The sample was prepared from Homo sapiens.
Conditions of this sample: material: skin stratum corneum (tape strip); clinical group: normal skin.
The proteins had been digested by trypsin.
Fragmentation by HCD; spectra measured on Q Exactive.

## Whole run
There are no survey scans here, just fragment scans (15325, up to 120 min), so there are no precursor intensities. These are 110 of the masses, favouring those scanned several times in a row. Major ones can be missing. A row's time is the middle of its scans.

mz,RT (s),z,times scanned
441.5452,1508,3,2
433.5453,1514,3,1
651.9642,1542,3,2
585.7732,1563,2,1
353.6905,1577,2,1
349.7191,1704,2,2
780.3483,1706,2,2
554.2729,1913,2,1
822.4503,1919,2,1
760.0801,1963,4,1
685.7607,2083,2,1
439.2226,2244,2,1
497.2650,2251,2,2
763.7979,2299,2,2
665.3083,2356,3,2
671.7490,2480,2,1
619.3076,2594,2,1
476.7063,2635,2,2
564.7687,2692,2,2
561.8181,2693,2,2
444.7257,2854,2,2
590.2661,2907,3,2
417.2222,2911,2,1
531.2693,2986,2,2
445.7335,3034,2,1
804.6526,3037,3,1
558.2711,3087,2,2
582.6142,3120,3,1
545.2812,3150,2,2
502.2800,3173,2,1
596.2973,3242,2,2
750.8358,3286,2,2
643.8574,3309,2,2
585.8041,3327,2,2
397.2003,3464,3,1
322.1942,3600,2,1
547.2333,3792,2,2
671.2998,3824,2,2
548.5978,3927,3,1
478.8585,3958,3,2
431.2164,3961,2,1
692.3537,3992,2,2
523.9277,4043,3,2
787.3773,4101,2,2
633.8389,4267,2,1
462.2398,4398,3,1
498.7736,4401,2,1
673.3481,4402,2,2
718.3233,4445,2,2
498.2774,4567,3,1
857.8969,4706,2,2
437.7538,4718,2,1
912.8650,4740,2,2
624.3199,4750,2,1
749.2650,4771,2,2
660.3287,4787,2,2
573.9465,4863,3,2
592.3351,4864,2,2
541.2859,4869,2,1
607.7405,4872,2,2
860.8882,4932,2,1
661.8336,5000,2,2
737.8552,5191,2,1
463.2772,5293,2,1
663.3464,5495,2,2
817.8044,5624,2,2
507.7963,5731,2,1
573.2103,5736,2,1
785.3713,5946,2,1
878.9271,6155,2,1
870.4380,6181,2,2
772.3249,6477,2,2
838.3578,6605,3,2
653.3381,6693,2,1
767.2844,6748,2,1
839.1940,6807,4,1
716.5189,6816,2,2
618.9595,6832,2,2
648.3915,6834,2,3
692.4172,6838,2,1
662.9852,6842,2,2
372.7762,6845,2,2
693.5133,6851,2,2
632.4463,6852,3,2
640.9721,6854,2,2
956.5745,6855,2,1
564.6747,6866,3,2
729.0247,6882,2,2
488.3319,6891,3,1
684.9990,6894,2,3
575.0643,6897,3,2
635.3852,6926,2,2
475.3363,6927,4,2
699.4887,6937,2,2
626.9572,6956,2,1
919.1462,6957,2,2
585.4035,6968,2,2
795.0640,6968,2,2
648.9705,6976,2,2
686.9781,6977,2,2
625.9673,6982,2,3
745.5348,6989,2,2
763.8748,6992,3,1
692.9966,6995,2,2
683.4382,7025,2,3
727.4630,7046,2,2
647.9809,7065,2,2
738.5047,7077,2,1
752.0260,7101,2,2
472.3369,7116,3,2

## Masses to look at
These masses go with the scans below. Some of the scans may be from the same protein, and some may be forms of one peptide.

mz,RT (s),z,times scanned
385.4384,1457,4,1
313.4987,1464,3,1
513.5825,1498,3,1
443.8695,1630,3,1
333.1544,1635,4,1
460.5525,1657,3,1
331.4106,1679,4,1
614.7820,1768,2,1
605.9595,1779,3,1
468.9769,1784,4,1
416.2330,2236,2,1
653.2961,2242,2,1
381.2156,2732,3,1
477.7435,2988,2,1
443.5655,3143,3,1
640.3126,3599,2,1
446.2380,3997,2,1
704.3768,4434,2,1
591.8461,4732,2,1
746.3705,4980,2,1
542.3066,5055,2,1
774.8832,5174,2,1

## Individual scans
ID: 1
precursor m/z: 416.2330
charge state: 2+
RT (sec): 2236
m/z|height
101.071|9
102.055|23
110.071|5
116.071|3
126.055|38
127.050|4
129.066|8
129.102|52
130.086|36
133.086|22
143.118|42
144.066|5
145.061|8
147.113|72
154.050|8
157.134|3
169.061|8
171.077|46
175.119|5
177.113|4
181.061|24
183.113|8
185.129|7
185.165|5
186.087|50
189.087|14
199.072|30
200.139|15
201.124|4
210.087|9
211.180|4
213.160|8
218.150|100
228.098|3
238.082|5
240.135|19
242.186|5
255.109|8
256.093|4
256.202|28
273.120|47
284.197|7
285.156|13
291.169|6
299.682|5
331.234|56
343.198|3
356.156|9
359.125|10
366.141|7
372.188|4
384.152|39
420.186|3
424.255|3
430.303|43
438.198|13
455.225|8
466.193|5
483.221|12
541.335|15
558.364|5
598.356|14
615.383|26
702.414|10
Assigned peaks:
147.113 → y(1) +K
218.150 → y(2) +A
331.234 → y(3) +L
430.303 → y(4) +V
558.364 → y(5) +Q
615.383 → y(6) +G
702.414 → y(7) +S
129.102 → y(1)-H2O
130.086 → y(1)-NH3
200.139 → y(2)-H2O
201.124 → y(2)-NH3
541.335 → y(5)-NH3
598.356 → y(6)-NH3
299.682 → y(6)-NH3²⁺
343.198 → y(7)-NH3²⁺
199.072 → b(2)-H2O
256.093 → b(3)-H2O
384.152 → b(4)-H2O
483.221 → b(5)-H2O
102.055 → a(1)
189.087 → a(2)
127.050 → int SG-H2O
145.061 → int SG
157.134 → int LA-CO
185.129 → int LA
185.165 → int VL-CO
186.087 → int GQ
213.160 → int VL
255.109 → int SGQ-H2O
273.120 → int SGQ
284.197 → int VLA
285.156 → int GQV
372.188 → int SGQV
101.071 → Imm-Q
First choice: ESGQVLAK, very high, 99%

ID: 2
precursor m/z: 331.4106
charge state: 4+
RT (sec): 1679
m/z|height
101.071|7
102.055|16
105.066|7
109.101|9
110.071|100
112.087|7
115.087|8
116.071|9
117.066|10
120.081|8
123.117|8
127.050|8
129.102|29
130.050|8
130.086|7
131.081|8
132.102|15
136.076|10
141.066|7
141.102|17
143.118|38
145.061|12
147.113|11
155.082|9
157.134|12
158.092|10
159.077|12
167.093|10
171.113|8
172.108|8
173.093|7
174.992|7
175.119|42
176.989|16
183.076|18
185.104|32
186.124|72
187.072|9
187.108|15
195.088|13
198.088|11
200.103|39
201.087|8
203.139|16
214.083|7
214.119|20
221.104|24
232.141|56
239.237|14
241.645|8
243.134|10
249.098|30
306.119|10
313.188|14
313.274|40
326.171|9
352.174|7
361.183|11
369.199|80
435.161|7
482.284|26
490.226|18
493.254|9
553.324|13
Assigned peaks:
175.119 → y(1) +R
232.141 → y(2) +G
369.199 → y(3) +H
185.104 → y(3)²⁺
482.284 → y(4) +I
241.645 → y(4)²⁺
553.324 → y(5) +A
158.092 → y(1)-NH3
352.174 → y(3)-NH3
198.088 → b(2)-H2O
101.071 → Imm-Q
102.055 → Imm-E
110.071 → Imm-H
112.087 → Imm-R-NH3
First choice: SQHGESGSAIHGR, very high, 99%

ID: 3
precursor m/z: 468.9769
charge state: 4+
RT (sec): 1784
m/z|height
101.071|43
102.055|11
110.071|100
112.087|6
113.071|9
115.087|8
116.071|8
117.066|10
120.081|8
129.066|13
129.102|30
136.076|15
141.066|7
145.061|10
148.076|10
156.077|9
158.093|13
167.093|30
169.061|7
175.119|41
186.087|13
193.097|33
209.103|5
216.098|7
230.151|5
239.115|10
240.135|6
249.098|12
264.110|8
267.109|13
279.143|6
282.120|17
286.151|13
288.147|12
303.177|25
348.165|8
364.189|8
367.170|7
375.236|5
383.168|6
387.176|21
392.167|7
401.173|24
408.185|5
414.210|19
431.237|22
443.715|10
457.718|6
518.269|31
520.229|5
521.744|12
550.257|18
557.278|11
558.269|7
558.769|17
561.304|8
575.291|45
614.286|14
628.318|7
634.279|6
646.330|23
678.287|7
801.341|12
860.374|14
Assigned peaks:
175.119 → y(1) +R
303.177 → y(2) +Q
431.237 → y(3) +Q
518.269 → y(4) +S
575.291 → y(5) +G
288.147 → y(5)²⁺
646.330 → y(6) +A
145.061 → b(2) +GS
282.120 → b(3) +H
383.168 → b(4) +T
520.229 → b(5) +H
801.341 → b(8) +SGH
401.173 → b(8)²⁺
457.718 → b(9)²⁺ +I
521.744 → b(10)²⁺ +Q
348.165 → b(10)³⁺
550.257 → b(11)²⁺ +G
367.170 → b(11)³⁺
614.286 → b(12)²⁺ +Q
158.093 → y(1)-NH3
286.151 → y(2)-NH3
414.210 → y(3)-NH3
557.278 → y(5)-H2O
558.269 → y(5)-NH3
279.143 → y(5)-H2O²⁺
628.318 → y(6)-H2O
264.110 → b(3)-H2O
392.167 → b(8)-H2O²⁺
117.066 → a(2)
129.066 → int AG
186.087 → int QG
216.098 → int SQ
239.115 → int HT
101.071 → Imm-Q
110.071 → Imm-H
112.087 → Imm-R-NH3
First choice: GSHTHSGHIQGQAGSQQR, very high, 99%

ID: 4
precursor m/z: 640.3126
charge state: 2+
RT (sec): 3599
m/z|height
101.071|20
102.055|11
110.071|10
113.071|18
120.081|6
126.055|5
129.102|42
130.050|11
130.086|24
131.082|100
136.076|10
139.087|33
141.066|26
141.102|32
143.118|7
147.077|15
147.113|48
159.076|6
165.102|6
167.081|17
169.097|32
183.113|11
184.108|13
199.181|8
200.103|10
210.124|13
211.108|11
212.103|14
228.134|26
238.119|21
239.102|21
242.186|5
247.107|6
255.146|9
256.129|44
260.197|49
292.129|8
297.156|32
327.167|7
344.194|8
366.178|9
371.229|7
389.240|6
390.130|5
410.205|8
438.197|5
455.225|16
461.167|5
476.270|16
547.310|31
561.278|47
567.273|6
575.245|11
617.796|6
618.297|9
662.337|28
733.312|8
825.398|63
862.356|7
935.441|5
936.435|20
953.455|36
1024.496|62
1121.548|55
Assigned peaks:
147.113 → y(1) +K
260.197 → y(2) +L
389.240 → y(3) +E
476.270 → y(4) +S
547.310 → y(5) +A
662.337 → y(6) +D
825.398 → y(7) +Y
953.455 → y(8) +Q
1024.496 → y(9) +A
1121.548 → y(10) +P
561.278 → y(10)²⁺
159.076 → b(1) +(cam)-T
256.129 → b(2) +P
327.167 → b(3) +A
455.225 → b(4) +Q
733.312 → b(6) +YD
129.102 → y(1)-H2O
130.086 → y(1)-NH3
242.186 → y(2)-H2O
371.229 → y(3)-H2O
935.441 → y(8)-H2O
936.435 → y(8)-NH3
238.119 → b(2)-H2O
438.197 → b(4)-NH3
131.082 → a(1)
228.134 → a(2)
141.102 → int PA-CO
169.097 → int PA
200.103 → int AQ
292.129 → int QY
297.156 → int PAQ
575.245 → int PAQYD
101.071 → Imm-Q
102.055 → Imm-E
136.076 → Imm-Y
First choice: (cam)-TPAQYDASELK, high, 85%

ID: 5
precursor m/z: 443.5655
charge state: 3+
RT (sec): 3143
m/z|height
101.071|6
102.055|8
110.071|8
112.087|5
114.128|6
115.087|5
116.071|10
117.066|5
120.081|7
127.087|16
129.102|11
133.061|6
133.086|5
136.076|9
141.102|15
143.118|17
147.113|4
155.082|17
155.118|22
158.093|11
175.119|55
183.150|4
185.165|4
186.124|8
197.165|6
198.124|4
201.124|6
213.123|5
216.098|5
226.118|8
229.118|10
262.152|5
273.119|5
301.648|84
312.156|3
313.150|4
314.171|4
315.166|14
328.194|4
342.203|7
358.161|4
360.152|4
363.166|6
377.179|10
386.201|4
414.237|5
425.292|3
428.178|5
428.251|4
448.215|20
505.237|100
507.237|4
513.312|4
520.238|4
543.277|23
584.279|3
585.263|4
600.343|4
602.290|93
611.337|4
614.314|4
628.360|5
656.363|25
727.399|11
Assigned peaks:
175.119 → y(1) +R
377.179 → y(3) +SD
448.215 → y(4) +A
505.237 → y(5) +G
602.290 → y(6) +P
301.648 → y(6)²⁺
186.124 → b(1) +(cam)-K
315.166 → b(2) +E
414.237 → b(3) +V
543.277 → b(4) +E
656.363 → b(5) +L
727.399 → b(6) +A
158.093 → y(1)-NH3
273.119 → y(2)-NH3
360.152 → y(3)-NH3
216.098 → y(4)-NH3²⁺
584.279 → y(6)-H2O
585.263 → y(6)-NH3
127.087 → int PG-CO
155.082 → int PG
201.124 → int EV-CO
226.118 → int APG
229.118 → int EV
313.150 → int PGAS
314.171 → int ELA
342.203 → int VEL
358.161 → int EVE
428.178 → int PGASD
102.055 → Imm-E
112.087 → Imm-R-NH3
First choice: (cam)-KEVELAPGASDR, moderate, 80%; else KE(cam)VELAPGASDR, very low, 5%
The peaks do not settle the modification site.

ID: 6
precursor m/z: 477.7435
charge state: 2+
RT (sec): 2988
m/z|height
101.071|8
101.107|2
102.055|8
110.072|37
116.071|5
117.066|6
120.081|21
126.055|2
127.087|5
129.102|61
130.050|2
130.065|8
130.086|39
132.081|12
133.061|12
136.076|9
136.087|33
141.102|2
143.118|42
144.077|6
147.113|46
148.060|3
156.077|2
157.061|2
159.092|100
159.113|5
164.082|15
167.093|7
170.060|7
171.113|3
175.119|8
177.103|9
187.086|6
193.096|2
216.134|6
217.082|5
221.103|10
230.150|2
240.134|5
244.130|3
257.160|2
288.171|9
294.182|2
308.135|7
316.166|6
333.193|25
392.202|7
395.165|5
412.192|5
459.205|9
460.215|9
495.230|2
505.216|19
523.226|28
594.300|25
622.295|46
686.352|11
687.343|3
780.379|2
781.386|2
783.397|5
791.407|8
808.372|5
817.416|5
Assigned peaks:
147.113 → y(1) +K
333.193 → y(2) +W
791.407 → y(7)
164.082 → b(1) +(+26)-H
221.103 → b(2) +G
308.135 → b(3) +S
395.165 → b(4) +S
523.226 → b(5) +Q
622.295 → b(6) +V
808.372 → b(7) +W
129.102 → y(1)-H2O
130.086 → y(1)-NH3
316.166 → y(2)-NH3
505.216 → b(5)-H2O
136.087 → a(1)
495.230 → a(5)
594.300 → a(6)
780.379 → a(7)
101.071 → Imm-Q
101.107 → Imm-K
110.072 → Imm-H
159.092 → Imm-W
781.386 → a(7) 13C
First choice: (+26)-HGSSQVWK, high, 90%

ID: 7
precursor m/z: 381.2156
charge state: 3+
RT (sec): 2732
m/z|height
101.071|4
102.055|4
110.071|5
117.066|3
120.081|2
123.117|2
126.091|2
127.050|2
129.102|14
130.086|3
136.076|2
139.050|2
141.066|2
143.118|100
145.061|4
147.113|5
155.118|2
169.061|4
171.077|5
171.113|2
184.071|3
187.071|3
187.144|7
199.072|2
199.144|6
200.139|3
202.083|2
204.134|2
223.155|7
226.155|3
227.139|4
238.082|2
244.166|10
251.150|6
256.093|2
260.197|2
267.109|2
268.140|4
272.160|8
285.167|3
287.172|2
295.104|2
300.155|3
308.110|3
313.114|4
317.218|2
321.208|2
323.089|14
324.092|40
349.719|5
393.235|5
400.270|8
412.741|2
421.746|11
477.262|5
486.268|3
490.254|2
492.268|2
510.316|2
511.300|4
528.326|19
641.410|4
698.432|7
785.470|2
Assigned peaks:
147.113 → y(1) +K
244.166 → y(2) +P
400.270 → y(3) +R
528.326 → y(4) +Q
641.410 → y(5) +L
321.208 → y(5)²⁺
698.432 → y(6) +G
349.719 → y(6)²⁺
785.470 → y(7) +S
393.235 → y(7)²⁺
421.746 → y(8)²⁺ +G
486.268 → y(9)²⁺ +E
171.113 → b(1) +(cam)-L
300.155 → b(2) +E
129.102 → y(1)-H2O
130.086 → y(1)-NH3
226.155 → y(2)-H2O
227.139 → y(2)-NH3
510.316 → y(4)-H2O
511.300 → y(4)-NH3
412.741 → y(8)-H2O²⁺
477.262 → y(9)-H2O²⁺
143.118 → a(1)
272.160 → a(2)
117.066 → int GS-CO
127.050 → int GS-H2O
145.061 → int GS
169.061 → int EG-H2O
184.071 → int GSG-H2O
187.071 → int EG
202.083 → int GSG
285.167 → int QR
101.071 → Imm-Q
102.055 → Imm-E
First choice: (cam)-LEGSGLQRPK, high, 90%

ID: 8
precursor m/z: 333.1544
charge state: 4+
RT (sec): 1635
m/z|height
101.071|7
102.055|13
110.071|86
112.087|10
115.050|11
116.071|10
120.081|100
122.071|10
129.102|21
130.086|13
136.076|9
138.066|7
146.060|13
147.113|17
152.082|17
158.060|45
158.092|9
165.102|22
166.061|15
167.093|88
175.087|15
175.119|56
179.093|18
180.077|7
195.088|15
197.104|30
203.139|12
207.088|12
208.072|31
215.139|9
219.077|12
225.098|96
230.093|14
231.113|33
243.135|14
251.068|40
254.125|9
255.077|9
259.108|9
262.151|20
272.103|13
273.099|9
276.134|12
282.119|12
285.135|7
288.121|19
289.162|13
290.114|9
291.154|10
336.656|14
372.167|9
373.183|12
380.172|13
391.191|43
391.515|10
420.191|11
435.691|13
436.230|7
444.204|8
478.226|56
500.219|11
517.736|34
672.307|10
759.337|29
Assigned peaks:
175.119 → y(1) +R
391.191 → y(3) +SE
478.226 → y(4) +S
672.307 → y(5) +H(cam)
336.656 → y(5)²⁺
759.337 → y(6) +S
380.172 → y(6)²⁺
444.204 → y(7)²⁺ +Q
517.736 → y(8)²⁺ +F
420.191 → y(10)³⁺ +SH
158.092 → y(1)-NH3
373.183 → y(3)-H2O
435.691 → y(7)-NH3²⁺
372.167 → int SHF
101.071 → Imm-Q
102.055 → Imm-E
110.071 → Imm-H
112.087 → Imm-R-NH3
120.081 → Imm-F
First choice: ASHFQSH(cam)SSER, high, 90%

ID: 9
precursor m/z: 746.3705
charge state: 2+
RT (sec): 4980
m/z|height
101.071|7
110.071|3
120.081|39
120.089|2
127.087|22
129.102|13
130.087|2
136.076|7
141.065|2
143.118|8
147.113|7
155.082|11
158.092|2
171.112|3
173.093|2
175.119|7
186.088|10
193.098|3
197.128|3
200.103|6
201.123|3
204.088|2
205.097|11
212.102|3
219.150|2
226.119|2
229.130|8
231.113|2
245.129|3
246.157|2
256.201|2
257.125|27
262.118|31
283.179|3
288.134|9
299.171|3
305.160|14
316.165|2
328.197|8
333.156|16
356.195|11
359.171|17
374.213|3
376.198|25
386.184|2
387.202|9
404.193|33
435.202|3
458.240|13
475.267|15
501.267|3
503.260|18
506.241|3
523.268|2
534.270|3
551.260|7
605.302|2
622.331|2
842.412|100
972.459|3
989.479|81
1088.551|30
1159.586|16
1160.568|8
Assigned peaks:
175.119 → y(1) +R
246.157 → y(2) +A
374.213 → y(3) +Q
842.412 → y(7)
1088.551 → y(9) +VF
1159.586 → y(10) +A
205.097 → b(2) +FG
262.118 → b(3) +G
333.156 → b(4) +A
404.193 → b(5) +A
503.260 → b(6) +V
989.479 → b(10)
158.092 → y(1)-NH3
229.130 → y(2)-NH3
386.184 → b(5)-H2O
972.459 → b(10)-NH3
305.160 → a(4)
376.198 → a(5)
475.267 → a(6)
143.118 → int AV-CO
171.112 → int AV
186.088 → int GGA
200.103 → int QA
212.102 → int PN
245.129 → int FP
257.125 → int GGAA
299.171 → int GAAV
359.171 → int FPN
458.240 → int VFPN
101.071 → Imm-Q
120.081 → Imm-F
First choice: FGGAAVFPNQEQAR, very high, 99%

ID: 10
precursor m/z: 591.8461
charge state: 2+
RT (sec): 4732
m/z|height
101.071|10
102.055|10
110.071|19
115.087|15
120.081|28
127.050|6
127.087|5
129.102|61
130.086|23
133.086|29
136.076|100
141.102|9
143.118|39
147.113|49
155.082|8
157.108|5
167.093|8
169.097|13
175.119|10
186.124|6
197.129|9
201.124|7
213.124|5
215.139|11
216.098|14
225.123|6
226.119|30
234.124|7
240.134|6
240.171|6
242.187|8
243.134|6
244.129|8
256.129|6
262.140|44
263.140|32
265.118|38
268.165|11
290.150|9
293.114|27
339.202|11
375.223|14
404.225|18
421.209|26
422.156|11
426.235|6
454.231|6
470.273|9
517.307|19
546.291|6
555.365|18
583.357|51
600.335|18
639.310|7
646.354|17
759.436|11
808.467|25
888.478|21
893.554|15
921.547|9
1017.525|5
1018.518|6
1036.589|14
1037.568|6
Assigned peaks:
147.113 → y(1) +K
262.140 → y(2) +D
375.223 → y(3) +I
600.335 → y(5) +PQ
470.273 → b(4)
583.357 → b(5) +I
808.467 → b(7) +PQ
921.547 → b(8) +I
1036.589 → b(9) +D
129.102 → y(1)-H2O
130.086 → y(1)-NH3
244.129 → y(2)-H2O
555.365 → a(5)
893.554 → a(8)
339.202 → int IPQ
454.231 → int PQID
101.071 → Imm-Q
102.055 → Imm-E
First choice: RIEAIPQIDK, very high, 99%

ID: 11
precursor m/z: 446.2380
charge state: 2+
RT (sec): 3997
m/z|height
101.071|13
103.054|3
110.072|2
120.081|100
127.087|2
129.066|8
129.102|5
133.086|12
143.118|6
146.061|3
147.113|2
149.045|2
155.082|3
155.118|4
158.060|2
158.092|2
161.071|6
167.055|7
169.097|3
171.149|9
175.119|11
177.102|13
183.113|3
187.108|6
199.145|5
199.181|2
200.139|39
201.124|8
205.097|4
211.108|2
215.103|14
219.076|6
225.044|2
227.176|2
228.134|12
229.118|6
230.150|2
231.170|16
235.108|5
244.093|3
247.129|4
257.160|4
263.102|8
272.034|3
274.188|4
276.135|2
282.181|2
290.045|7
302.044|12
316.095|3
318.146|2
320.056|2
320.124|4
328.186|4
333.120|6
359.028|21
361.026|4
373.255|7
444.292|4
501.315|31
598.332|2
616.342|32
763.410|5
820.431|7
Assigned peaks:
175.119 → y(1) +R
274.188 → y(2) +V
373.255 → y(3) +V
444.292 → y(4) +A
501.315 → y(5) +G
616.342 → y(6) +D
763.410 → y(7) +F
820.431 → y(8) +G
129.066 → b(2) +AG
276.135 → b(3) +F
158.092 → y(1)-NH3
257.160 → y(2)-NH3
598.332 → y(6)-H2O
101.071 → a(2)
171.149 → int VV-CO
177.102 → int GF-CO
199.145 → int VV
205.097 → int GF
228.134 → int GAV
235.108 → int FD-CO
244.093 → int DGA
263.102 → int FD
320.124 → int GFD
120.081 → Imm-F
First choice: AGFDGAVVR, very high, 99%

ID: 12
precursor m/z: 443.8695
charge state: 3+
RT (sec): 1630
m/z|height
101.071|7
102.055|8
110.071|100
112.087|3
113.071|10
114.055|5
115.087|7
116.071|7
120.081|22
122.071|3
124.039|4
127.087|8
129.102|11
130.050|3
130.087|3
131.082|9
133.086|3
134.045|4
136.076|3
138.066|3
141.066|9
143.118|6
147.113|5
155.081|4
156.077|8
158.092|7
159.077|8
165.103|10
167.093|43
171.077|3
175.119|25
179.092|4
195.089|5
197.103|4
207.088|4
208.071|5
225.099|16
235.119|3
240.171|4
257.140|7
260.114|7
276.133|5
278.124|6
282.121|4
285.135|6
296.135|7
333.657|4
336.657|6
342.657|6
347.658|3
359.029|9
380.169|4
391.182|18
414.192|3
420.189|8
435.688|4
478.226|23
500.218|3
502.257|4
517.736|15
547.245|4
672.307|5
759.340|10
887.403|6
The same neutral mass as scan 8, at another charge and at about the same time. Shared peaks include that scan's y(1), y(4), y(5), y(5)²⁺, y(6), y(6)²⁺, y(8)²⁺ and y(10)³⁺.
Assigned peaks:
175.119 → y(1) +R
478.226 → y(4) +SSE
672.307 → y(5) +H(cam)
336.657 → y(5)²⁺
759.340 → y(6) +S
380.169 → y(6)²⁺
887.403 → y(7) +Q
517.736 → y(8)²⁺ +F
391.182 → y(9)³⁺ +H
420.189 → y(10)³⁺ +S
159.077 → b(2) +AS
296.135 → b(3) +H
158.092 → y(1)-NH3
435.688 → y(7)-NH3²⁺
141.066 → b(2)-H2O
278.124 → b(3)-H2O
131.082 → a(2)
197.103 → int SH-CO
207.088 → int SH-H2O
225.099 → int SH
257.140 → int HF-CO
276.133 → int FQ
282.121 → int SH(cam)
285.135 → int HF
101.071 → Imm-Q
102.055 → Imm-E
110.071 → Imm-H
112.087 → Imm-R-NH3
120.081 → Imm-F
First choice: ASHFQSH(cam)SSER, high, 90%

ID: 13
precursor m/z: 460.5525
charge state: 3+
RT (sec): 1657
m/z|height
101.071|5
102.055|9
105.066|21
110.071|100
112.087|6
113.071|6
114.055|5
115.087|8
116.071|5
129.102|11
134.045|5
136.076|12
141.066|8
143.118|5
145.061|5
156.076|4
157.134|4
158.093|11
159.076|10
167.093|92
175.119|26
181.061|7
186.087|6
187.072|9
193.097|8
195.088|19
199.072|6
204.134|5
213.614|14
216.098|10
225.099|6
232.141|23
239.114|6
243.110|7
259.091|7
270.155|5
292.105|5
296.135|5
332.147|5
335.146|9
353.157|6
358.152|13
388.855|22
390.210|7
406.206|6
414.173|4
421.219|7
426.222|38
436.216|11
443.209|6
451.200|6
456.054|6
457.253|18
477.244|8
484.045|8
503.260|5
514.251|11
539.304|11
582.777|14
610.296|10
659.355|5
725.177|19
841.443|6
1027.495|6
Compared with scan 2, this peptide measures about 57.02 Da heavier. The peaks in common include that scan's y(1) and y(2). Shifted by that mass, divided by the ion's charge: scan 2's y(3) to 426.222, y(3)²⁺ to 213.614, y(4) to 539.304, y(4)²⁺ to 270.155.
Assigned peaks:
175.119 → y(1) +R
232.141 → y(2) +G
426.222 → y(3) +H(cam)
213.614 → y(3)²⁺
539.304 → y(4) +I
270.155 → y(4)²⁺
421.219 → y(8)²⁺
1027.495 → y(10) +GE
514.251 → y(10)²⁺
582.777 → y(11)²⁺ +H
388.855 → y(11)³⁺
216.098 → b(2) +SQ
353.157 → b(3) +H
158.093 → y(1)-NH3
199.072 → b(2)-NH3
335.146 → b(3)-H2O
101.071 → Imm-Q
102.055 → Imm-E
110.071 → Imm-H
112.087 → Imm-R-NH3
First choice: SQHGESGSAIH(cam)GR, high, 90%

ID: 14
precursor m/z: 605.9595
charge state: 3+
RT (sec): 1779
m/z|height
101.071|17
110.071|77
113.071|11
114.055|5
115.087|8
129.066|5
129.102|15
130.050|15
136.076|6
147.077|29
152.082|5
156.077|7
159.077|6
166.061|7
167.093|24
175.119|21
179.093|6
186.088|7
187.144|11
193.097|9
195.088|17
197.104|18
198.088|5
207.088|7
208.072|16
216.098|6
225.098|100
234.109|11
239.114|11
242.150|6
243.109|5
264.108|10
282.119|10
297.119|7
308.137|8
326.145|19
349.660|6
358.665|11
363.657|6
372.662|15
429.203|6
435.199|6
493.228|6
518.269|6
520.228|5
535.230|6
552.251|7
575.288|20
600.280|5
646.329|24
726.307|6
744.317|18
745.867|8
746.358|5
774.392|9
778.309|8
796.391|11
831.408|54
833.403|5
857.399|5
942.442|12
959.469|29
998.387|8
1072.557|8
Against scan 3, this peptide measures about 57.02 Da lighter. The peaks in common include scan 3's y(1), y(4), y(5) and y(6). Moved by the same mass, divided by the ion's charge: scan 3's b(3) to 225.098 (b(2) here), b(4) to 326.145 (b(3) here), b(8) to 744.317 (b(7) here), b(8)²⁺ to 372.662 (b(7)²⁺ here), b(9)²⁺ to 429.203 (b(8)²⁺ here).
Assigned peaks:
175.119 → y(1) +R
518.269 → y(4) +SQQ
575.288 → y(5) +G
646.329 → y(6) +A
774.392 → y(7) +Q
831.408 → y(8) +G
959.469 → y(9) +Q
1072.557 → y(10) +I
745.867 → y(14)²⁺
796.391 → y(15)²⁺ +T
225.098 → b(2) +SH
326.145 → b(3) +T
744.317 → b(7)
372.662 → b(7)²⁺
857.399 → b(8) +I
429.203 → b(8)²⁺
493.228 → b(9)²⁺ +Q
942.442 → y(9)-NH3
207.088 → b(2)-H2O
308.137 → b(3)-H2O
726.307 → b(7)-H2O
363.657 → b(7)-H2O²⁺
197.104 → a(2)
600.280 → precursor-NH3³⁺
129.066 → int AG
167.093 → int GH-CO
186.088 → int QG
195.088 → int GH
198.088 → int SQ-H2O
216.098 → int SQ
239.114 → int HT
242.150 → int IQ
264.108 → int HSG-H2O
282.119 → int HSG
101.071 → Imm-Q
110.071 → Imm-H
First choice: SHTHSGHIQGQAGSQQR, very high, 99%

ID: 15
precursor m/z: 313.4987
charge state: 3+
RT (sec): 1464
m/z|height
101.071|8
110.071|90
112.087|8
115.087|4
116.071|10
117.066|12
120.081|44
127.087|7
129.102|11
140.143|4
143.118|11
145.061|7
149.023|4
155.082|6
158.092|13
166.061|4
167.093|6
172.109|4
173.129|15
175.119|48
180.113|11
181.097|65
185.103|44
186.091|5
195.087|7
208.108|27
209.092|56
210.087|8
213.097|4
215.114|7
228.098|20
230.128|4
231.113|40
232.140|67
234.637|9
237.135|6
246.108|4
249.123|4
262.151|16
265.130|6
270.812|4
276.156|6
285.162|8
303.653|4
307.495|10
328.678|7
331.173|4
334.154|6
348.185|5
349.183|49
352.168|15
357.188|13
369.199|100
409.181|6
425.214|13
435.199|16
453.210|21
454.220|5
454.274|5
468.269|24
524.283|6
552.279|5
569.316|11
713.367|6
Assigned peaks:
175.119 → y(1) +R
232.140 → y(2) +G
369.199 → y(3) +H
185.103 → y(3)²⁺
468.269 → y(4) +V
234.637 → y(4)²⁺
569.316 → y(5) +T
285.162 → y(5)²⁺
328.678 → y(6)²⁺ +S
713.367 → y(7) +G
357.188 → y(7)²⁺
270.812 → y(8)³⁺ +P
158.092 → y(1)-NH3
215.114 → y(2)-NH3
276.156 → y(5)-H2O²⁺
348.185 → y(7)-H2O²⁺
208.108 → b(2)-H2O
209.092 → b(2)-NH3
265.130 → b(3)-H2O
453.210 → b(5)-H2O
552.279 → b(6)-H2O
101.071 → a(1)
307.495 → precursor-H2O³⁺
117.066 → int GS-CO
127.087 → int PG-CO
145.061 → int GS
155.082 → int PG
167.093 → int HG-CO
195.087 → int HG
228.098 → int GST-H2O
237.135 → int VH
246.108 → int GST
425.214 → int STVH
110.071 → Imm-H
112.087 → Imm-R-NH3
First choice: QPGSTVHGR, very high, 99%

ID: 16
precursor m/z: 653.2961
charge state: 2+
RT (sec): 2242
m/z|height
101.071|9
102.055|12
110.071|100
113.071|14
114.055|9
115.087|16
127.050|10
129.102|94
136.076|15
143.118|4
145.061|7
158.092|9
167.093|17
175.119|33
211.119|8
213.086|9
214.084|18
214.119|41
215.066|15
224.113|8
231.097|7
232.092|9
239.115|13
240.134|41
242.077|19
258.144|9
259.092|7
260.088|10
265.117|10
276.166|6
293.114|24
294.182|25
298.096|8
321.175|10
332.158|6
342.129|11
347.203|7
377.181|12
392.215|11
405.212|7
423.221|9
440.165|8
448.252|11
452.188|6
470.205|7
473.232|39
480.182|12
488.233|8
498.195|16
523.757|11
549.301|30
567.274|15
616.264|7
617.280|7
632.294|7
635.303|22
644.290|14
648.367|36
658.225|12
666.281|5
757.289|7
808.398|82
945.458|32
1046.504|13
Assigned peaks:
175.119 → y(1) +R
276.166 → y(2) +T
347.203 → y(3) +A
448.252 → y(4) +T
549.301 → y(5) +T
648.367 → y(6) +V
808.398 → y(7) +C(cam)
945.458 → y(8) +H
473.232 → y(8)²⁺
1046.504 → y(9) +T
523.757 → y(9)²⁺
567.274 → y(10)²⁺ +S
260.088 → b(2) +(cam)-DS
498.195 → b(4) +TH
658.225 → b(5) +C(cam)
757.289 → b(6) +V
158.092 → y(1)-NH3
242.077 → b(2)-H2O
480.182 → b(4)-H2O
145.061 → a(1)
232.092 → a(2)
644.290 → precursor-H2O²⁺
211.119 → int TH-CO
239.115 → int TH
298.096 → int HC(cam)
110.071 → Imm-H
First choice: (cam)-DSTHC(cam)VTTATR, high, 90%

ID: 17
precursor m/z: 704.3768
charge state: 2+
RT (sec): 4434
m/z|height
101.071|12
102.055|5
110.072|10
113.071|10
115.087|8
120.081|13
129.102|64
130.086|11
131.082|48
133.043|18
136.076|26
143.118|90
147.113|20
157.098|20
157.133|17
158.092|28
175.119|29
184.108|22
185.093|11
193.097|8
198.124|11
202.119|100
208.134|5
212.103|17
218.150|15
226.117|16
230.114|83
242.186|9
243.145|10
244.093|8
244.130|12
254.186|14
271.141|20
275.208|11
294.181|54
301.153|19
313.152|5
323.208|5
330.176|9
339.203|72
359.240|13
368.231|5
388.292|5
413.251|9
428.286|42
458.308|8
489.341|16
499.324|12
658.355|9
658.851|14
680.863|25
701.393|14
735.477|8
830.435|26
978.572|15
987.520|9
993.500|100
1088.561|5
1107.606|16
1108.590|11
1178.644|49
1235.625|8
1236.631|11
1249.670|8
Assigned peaks:
147.113 → y(1) +K
275.208 → y(2) +K
388.292 → y(3) +L
489.341 → y(4) +T
735.477 → y(6) +FV
978.572 → y(8) +NE
1107.606 → y(9) +E
1178.644 → y(10) +A
1249.670 → y(11) +A
230.114 → b(2) +(cam)-TA
301.153 → b(3) +A
129.102 → y(1)-H2O
130.086 → y(1)-NH3
359.240 → y(6)-H2O²⁺
212.103 → b(2)-H2O
131.082 → a(1)
202.119 → a(2)
102.055 → Imm-E
120.081 → Imm-F
First choice: (cam)-TAAENEFVTLKK, moderate, 65%

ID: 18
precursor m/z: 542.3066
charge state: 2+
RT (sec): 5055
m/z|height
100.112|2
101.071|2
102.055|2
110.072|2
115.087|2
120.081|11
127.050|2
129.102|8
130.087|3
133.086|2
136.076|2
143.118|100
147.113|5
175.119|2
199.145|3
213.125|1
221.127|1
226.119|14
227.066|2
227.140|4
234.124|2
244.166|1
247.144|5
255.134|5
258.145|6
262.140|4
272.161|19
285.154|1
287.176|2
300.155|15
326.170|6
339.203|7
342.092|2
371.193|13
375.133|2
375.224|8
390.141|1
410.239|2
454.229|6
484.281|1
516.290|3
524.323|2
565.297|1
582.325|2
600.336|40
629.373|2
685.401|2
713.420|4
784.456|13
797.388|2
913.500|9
Relative to scan 10, this peptide measures about 99.08 Da lighter. The peaks in common include that scan's y(1), y(2), y(3) and y(5). Moved by the same mass: scan 10's b(4) to 371.193 (b(3) here), b(5) to 484.281 (b(4) here).
Assigned peaks:
147.113 → y(1) +K
262.140 → y(2) +D
375.224 → y(3) +I
600.336 → y(5) +PQ
713.420 → y(6) +I
784.456 → y(7) +A
913.500 → y(8) +E
300.155 → b(2) +(cam)-IE
371.193 → b(3) +A
484.281 → b(4) +I
129.102 → y(1)-H2O
130.087 → y(1)-NH3
582.325 → y(5)-H2O
143.118 → a(1)
272.161 → a(2)
226.119 → int PQ
339.203 → int IPQ
410.239 → int AIPQ
454.229 → int PQID
101.071 → Imm-Q
102.055 → Imm-E
First choice: (cam)-IEAIPQIDK, high, 90%

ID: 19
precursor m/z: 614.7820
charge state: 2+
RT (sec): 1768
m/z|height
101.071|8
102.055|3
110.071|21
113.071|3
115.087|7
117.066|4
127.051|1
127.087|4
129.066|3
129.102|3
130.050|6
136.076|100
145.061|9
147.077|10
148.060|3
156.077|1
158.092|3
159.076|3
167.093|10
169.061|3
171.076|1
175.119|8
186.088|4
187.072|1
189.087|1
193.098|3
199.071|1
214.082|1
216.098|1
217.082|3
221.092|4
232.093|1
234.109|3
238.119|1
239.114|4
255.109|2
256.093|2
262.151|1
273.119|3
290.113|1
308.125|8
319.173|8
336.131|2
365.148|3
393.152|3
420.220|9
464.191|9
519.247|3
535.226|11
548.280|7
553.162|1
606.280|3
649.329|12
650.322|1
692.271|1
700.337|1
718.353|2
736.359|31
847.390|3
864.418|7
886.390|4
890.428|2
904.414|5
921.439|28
Assigned peaks:
175.119 → y(1) +R
262.151 → y(2) +S
319.173 → y(3) +G
420.220 → y(4) +T
548.280 → y(5) +Q
649.329 → y(6) +T
736.359 → y(7) +S
864.418 → y(8) +Q
921.439 → y(9) +G
145.061 → b(2) +SG
308.125 → b(3) +Y
365.148 → b(4) +G
158.092 → y(1)-NH3
718.353 → y(7)-H2O
847.390 → y(8)-NH3
904.414 → y(9)-NH3
127.051 → b(2)-H2O
290.113 → b(3)-H2O
117.066 → a(2)
159.076 → int TG
171.076 → int ST-H2O
186.088 → int GQ
189.087 → int ST
193.098 → int GY-CO
216.098 → int QS
221.092 → int GY
255.109 → int GQS-H2O
273.119 → int GQS
101.071 → Imm-Q
136.076 → Imm-Y
First choice: SGYGQSTQTGSR, very high, 99%

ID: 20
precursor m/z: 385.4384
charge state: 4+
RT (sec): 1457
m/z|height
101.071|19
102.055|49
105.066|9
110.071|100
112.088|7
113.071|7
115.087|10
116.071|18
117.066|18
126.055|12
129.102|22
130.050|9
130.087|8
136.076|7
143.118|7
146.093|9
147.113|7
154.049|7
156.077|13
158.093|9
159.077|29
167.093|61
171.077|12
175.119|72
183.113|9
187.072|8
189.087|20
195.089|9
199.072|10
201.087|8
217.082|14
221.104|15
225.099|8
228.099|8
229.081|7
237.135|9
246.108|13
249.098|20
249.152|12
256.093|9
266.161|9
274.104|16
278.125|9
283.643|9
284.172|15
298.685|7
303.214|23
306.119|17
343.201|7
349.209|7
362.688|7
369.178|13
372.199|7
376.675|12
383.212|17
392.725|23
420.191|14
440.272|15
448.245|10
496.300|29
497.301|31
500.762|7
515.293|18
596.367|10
Assigned peaks:
175.119 → y(1) +R
303.214 → y(2) +K
249.152 → y(3)²⁺ +H(cam)
596.367 → y(4) +V
298.685 → y(4)²⁺
349.209 → y(5)²⁺ +T
392.725 → y(6)²⁺ +S
500.762 → y(8)²⁺ +SE
158.093 → y(1)-NH3
448.245 → y(7)-H2O²⁺
199.072 → b(2)-NH3
256.093 → int GES-H2O
274.104 → int GES
101.071 → Imm-Q
102.055 → Imm-E
110.071 → Imm-H
112.088 → Imm-R-NH3
First choice: SQHGESESTVH(cam)KR, moderate, 75%

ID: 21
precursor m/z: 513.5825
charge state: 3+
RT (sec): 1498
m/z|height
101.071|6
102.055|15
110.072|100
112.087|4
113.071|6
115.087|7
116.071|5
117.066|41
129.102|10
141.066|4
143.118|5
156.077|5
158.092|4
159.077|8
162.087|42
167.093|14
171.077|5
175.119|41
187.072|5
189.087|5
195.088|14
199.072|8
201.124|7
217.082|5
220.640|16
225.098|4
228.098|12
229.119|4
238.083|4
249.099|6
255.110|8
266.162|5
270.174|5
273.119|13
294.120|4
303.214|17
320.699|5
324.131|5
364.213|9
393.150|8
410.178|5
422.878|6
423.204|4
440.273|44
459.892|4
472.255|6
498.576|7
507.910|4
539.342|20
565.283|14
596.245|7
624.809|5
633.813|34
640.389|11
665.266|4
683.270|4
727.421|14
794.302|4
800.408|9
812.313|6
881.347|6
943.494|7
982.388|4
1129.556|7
Assigned peaks:
175.119 → y(1) +R
303.214 → y(2) +K
440.273 → y(3) +H
220.640 → y(3)²⁺
539.342 → y(4) +V
270.174 → y(4)²⁺
640.389 → y(5) +T
320.699 → y(5)²⁺
727.421 → y(6) +S
364.213 → y(6)²⁺
943.494 → y(8) +SE
472.255 → y(8)²⁺
1129.556 → y(10) +GE
565.283 → y(10)²⁺
633.813 → y(11)²⁺ +H
422.878 → y(11)³⁺
273.119 → b(2) +(cam)-SQ
410.178 → b(3) +H
596.245 → b(5) +GE
683.270 → b(6) +S
812.313 → b(7) +E
158.092 → y(1)-NH3
624.809 → y(11)-H2O²⁺
255.110 → b(2)-H2O
393.150 → b(3)-NH3
225.098 → b(4)-H2O²⁺
665.266 → b(6)-H2O
794.302 → b(7)-H2O
881.347 → b(8)-H2O
982.388 → b(9)-H2O
117.066 → a(1)
507.910 → precursor-NH3³⁺
159.077 → int GE-CO
167.093 → int HG-CO
171.077 → int ST-H2O
187.072 → int GE
189.087 → int ST
195.088 → int HG
199.072 → int ES-H2O
201.124 → int TV
217.082 → int ES
266.162 → int HK
324.131 → int HGE
101.071 → Imm-Q
102.055 → Imm-E
110.072 → Imm-H
112.087 → Imm-R-NH3
First choice: (cam)-SQHGESESTVHKR, moderate, 70%

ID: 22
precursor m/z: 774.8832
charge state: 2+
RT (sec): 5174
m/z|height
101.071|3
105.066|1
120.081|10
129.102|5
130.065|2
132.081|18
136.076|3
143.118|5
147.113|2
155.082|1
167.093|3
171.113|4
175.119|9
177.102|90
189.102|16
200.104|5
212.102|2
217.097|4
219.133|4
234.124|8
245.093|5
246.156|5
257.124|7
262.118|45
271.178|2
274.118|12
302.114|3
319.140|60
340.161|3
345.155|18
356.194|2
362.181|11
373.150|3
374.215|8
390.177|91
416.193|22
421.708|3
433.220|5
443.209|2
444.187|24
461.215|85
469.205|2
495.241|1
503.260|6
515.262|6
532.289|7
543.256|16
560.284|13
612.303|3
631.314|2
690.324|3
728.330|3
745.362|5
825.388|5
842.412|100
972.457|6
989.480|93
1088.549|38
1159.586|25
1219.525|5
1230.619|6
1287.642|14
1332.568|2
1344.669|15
Against scan 9, the neutral mass is about 57.03 Da heavier. Shared peaks include that scan's y(1), y(2), y(3), y(7), y(9) and y(10). Moved by the same mass: that scan's b(2) to 262.118, b(3) to 319.140, b(4) to 390.177, b(5) to 461.215, b(6) to 560.284.
Assigned peaks:
175.119 → y(1) +R
246.156 → y(2) +A
374.215 → y(3) +Q
503.260 → y(4) +E
631.314 → y(5) +Q
745.362 → y(6) +N
842.412 → y(7) +P
421.708 → y(7)²⁺
989.480 → y(8) +F
495.241 → y(8)²⁺
1088.549 → y(9) +V
1159.586 → y(10) +A
1230.619 → y(11) +A
1287.642 → y(12) +G
1344.669 → y(13) +G
262.118 → b(2) +(cam)-FG
319.140 → b(3) +G
390.177 → b(4) +A
461.215 → b(5) +A
560.284 → b(6) +V
728.330 → y(6)-NH3
825.388 → y(7)-NH3
972.457 → y(8)-NH3
443.209 → b(5)-H2O
177.102 → a(1)
234.124 → a(2)
362.181 → a(4)
433.220 → a(5)
532.289 → a(6)
143.118 → int AV-CO
171.113 → int AV
200.104 → int QA
212.102 → int PN
257.124 → int GGAA
340.161 → int PNQ
469.205 → int PNQE
101.071 → Imm-Q
120.081 → Imm-F
First choice: (cam)-FGGAAVFPNQEQAR, moderate, 75%

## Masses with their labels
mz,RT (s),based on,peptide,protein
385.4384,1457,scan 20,SQHGESESTVH(cam)KR (uncertain),"FLG2, if the peptide is right"
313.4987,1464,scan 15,QPGSTVHGR,FLG2
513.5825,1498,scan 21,(cam)-SQHGESESTVHKR (uncertain),"FLG2, if the peptide is right"
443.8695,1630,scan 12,ASHFQSH(cam)SSER,FLG2
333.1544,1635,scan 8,ASHFQSH(cam)SSER,FLG2
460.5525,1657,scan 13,SQHGESGSAIH(cam)GR,FLG2
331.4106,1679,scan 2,SQHGESGSAIHGR,FLG2
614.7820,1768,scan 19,SGYGQSTQTGSR,FLG2
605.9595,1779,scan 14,SHTHSGHIQGQAGSQQR,FLG2
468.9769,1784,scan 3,GSHTHSGHIQGQAGSQQR,FLG2
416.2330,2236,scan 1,ESGQVLAK,TGM1
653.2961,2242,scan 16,(cam)-DSTHC(cam)VTTATR,SLURP2 (or a close relative)
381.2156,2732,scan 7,(cam)-LEGSGLQRPK,TGM1
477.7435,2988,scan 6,(+26)-HGSSQVWK,FLG2
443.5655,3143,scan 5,(cam)-KEVELAPGASDR (site uncertain),TGM1
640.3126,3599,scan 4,(cam)-TPAQYDASELK,ANXA2 (or a close relative)
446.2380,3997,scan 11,AGFDGAVVR,TREX2
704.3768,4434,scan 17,(cam)-TAAENEFVTLKK (uncertain),"KRT6A (or a close relative), if the peptide is right"
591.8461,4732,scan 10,RIEAIPQIDK,Glutathione S-transferase class-mu 26 kDa isozyme (P08515)
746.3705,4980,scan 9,FGGAAVFPNQEQAR,TYMP
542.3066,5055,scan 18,(cam)-IEAIPQIDK,Glutathione S-transferase class-mu 26 kDa isozyme (P08515)
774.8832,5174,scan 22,(cam)-FGGAAVFPNQEQAR (uncertain),"TYMP, if the peptide is right"

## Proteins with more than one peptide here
- Scans 1, 5 and 7: 3 peptides of Protein-glutamine gamma-glutamyltransferase K (TGM1, P22735). These scans cover residues 634-645, 675-682 and 728-737 of its 817 residues.
- Scans 2, 3, 6, 8, 12, 13, 14, 15 and 19: 7 peptides of Filaggrin-2 (FLG2, Q5D862). These scans cover residues 2131-2143, 2267-2293, 2310-2321, 2325-2335 and 2338-2345 of its 2391 residues. Scans 20 and 21 may belong here too.
- Scans 10 and 18: 2 peptides of Glutathione S-transferase class-mu 26 kDa isozyme (P08515, Schistosoma japonicum). These scans cover residues 182-191 of its 218 residues.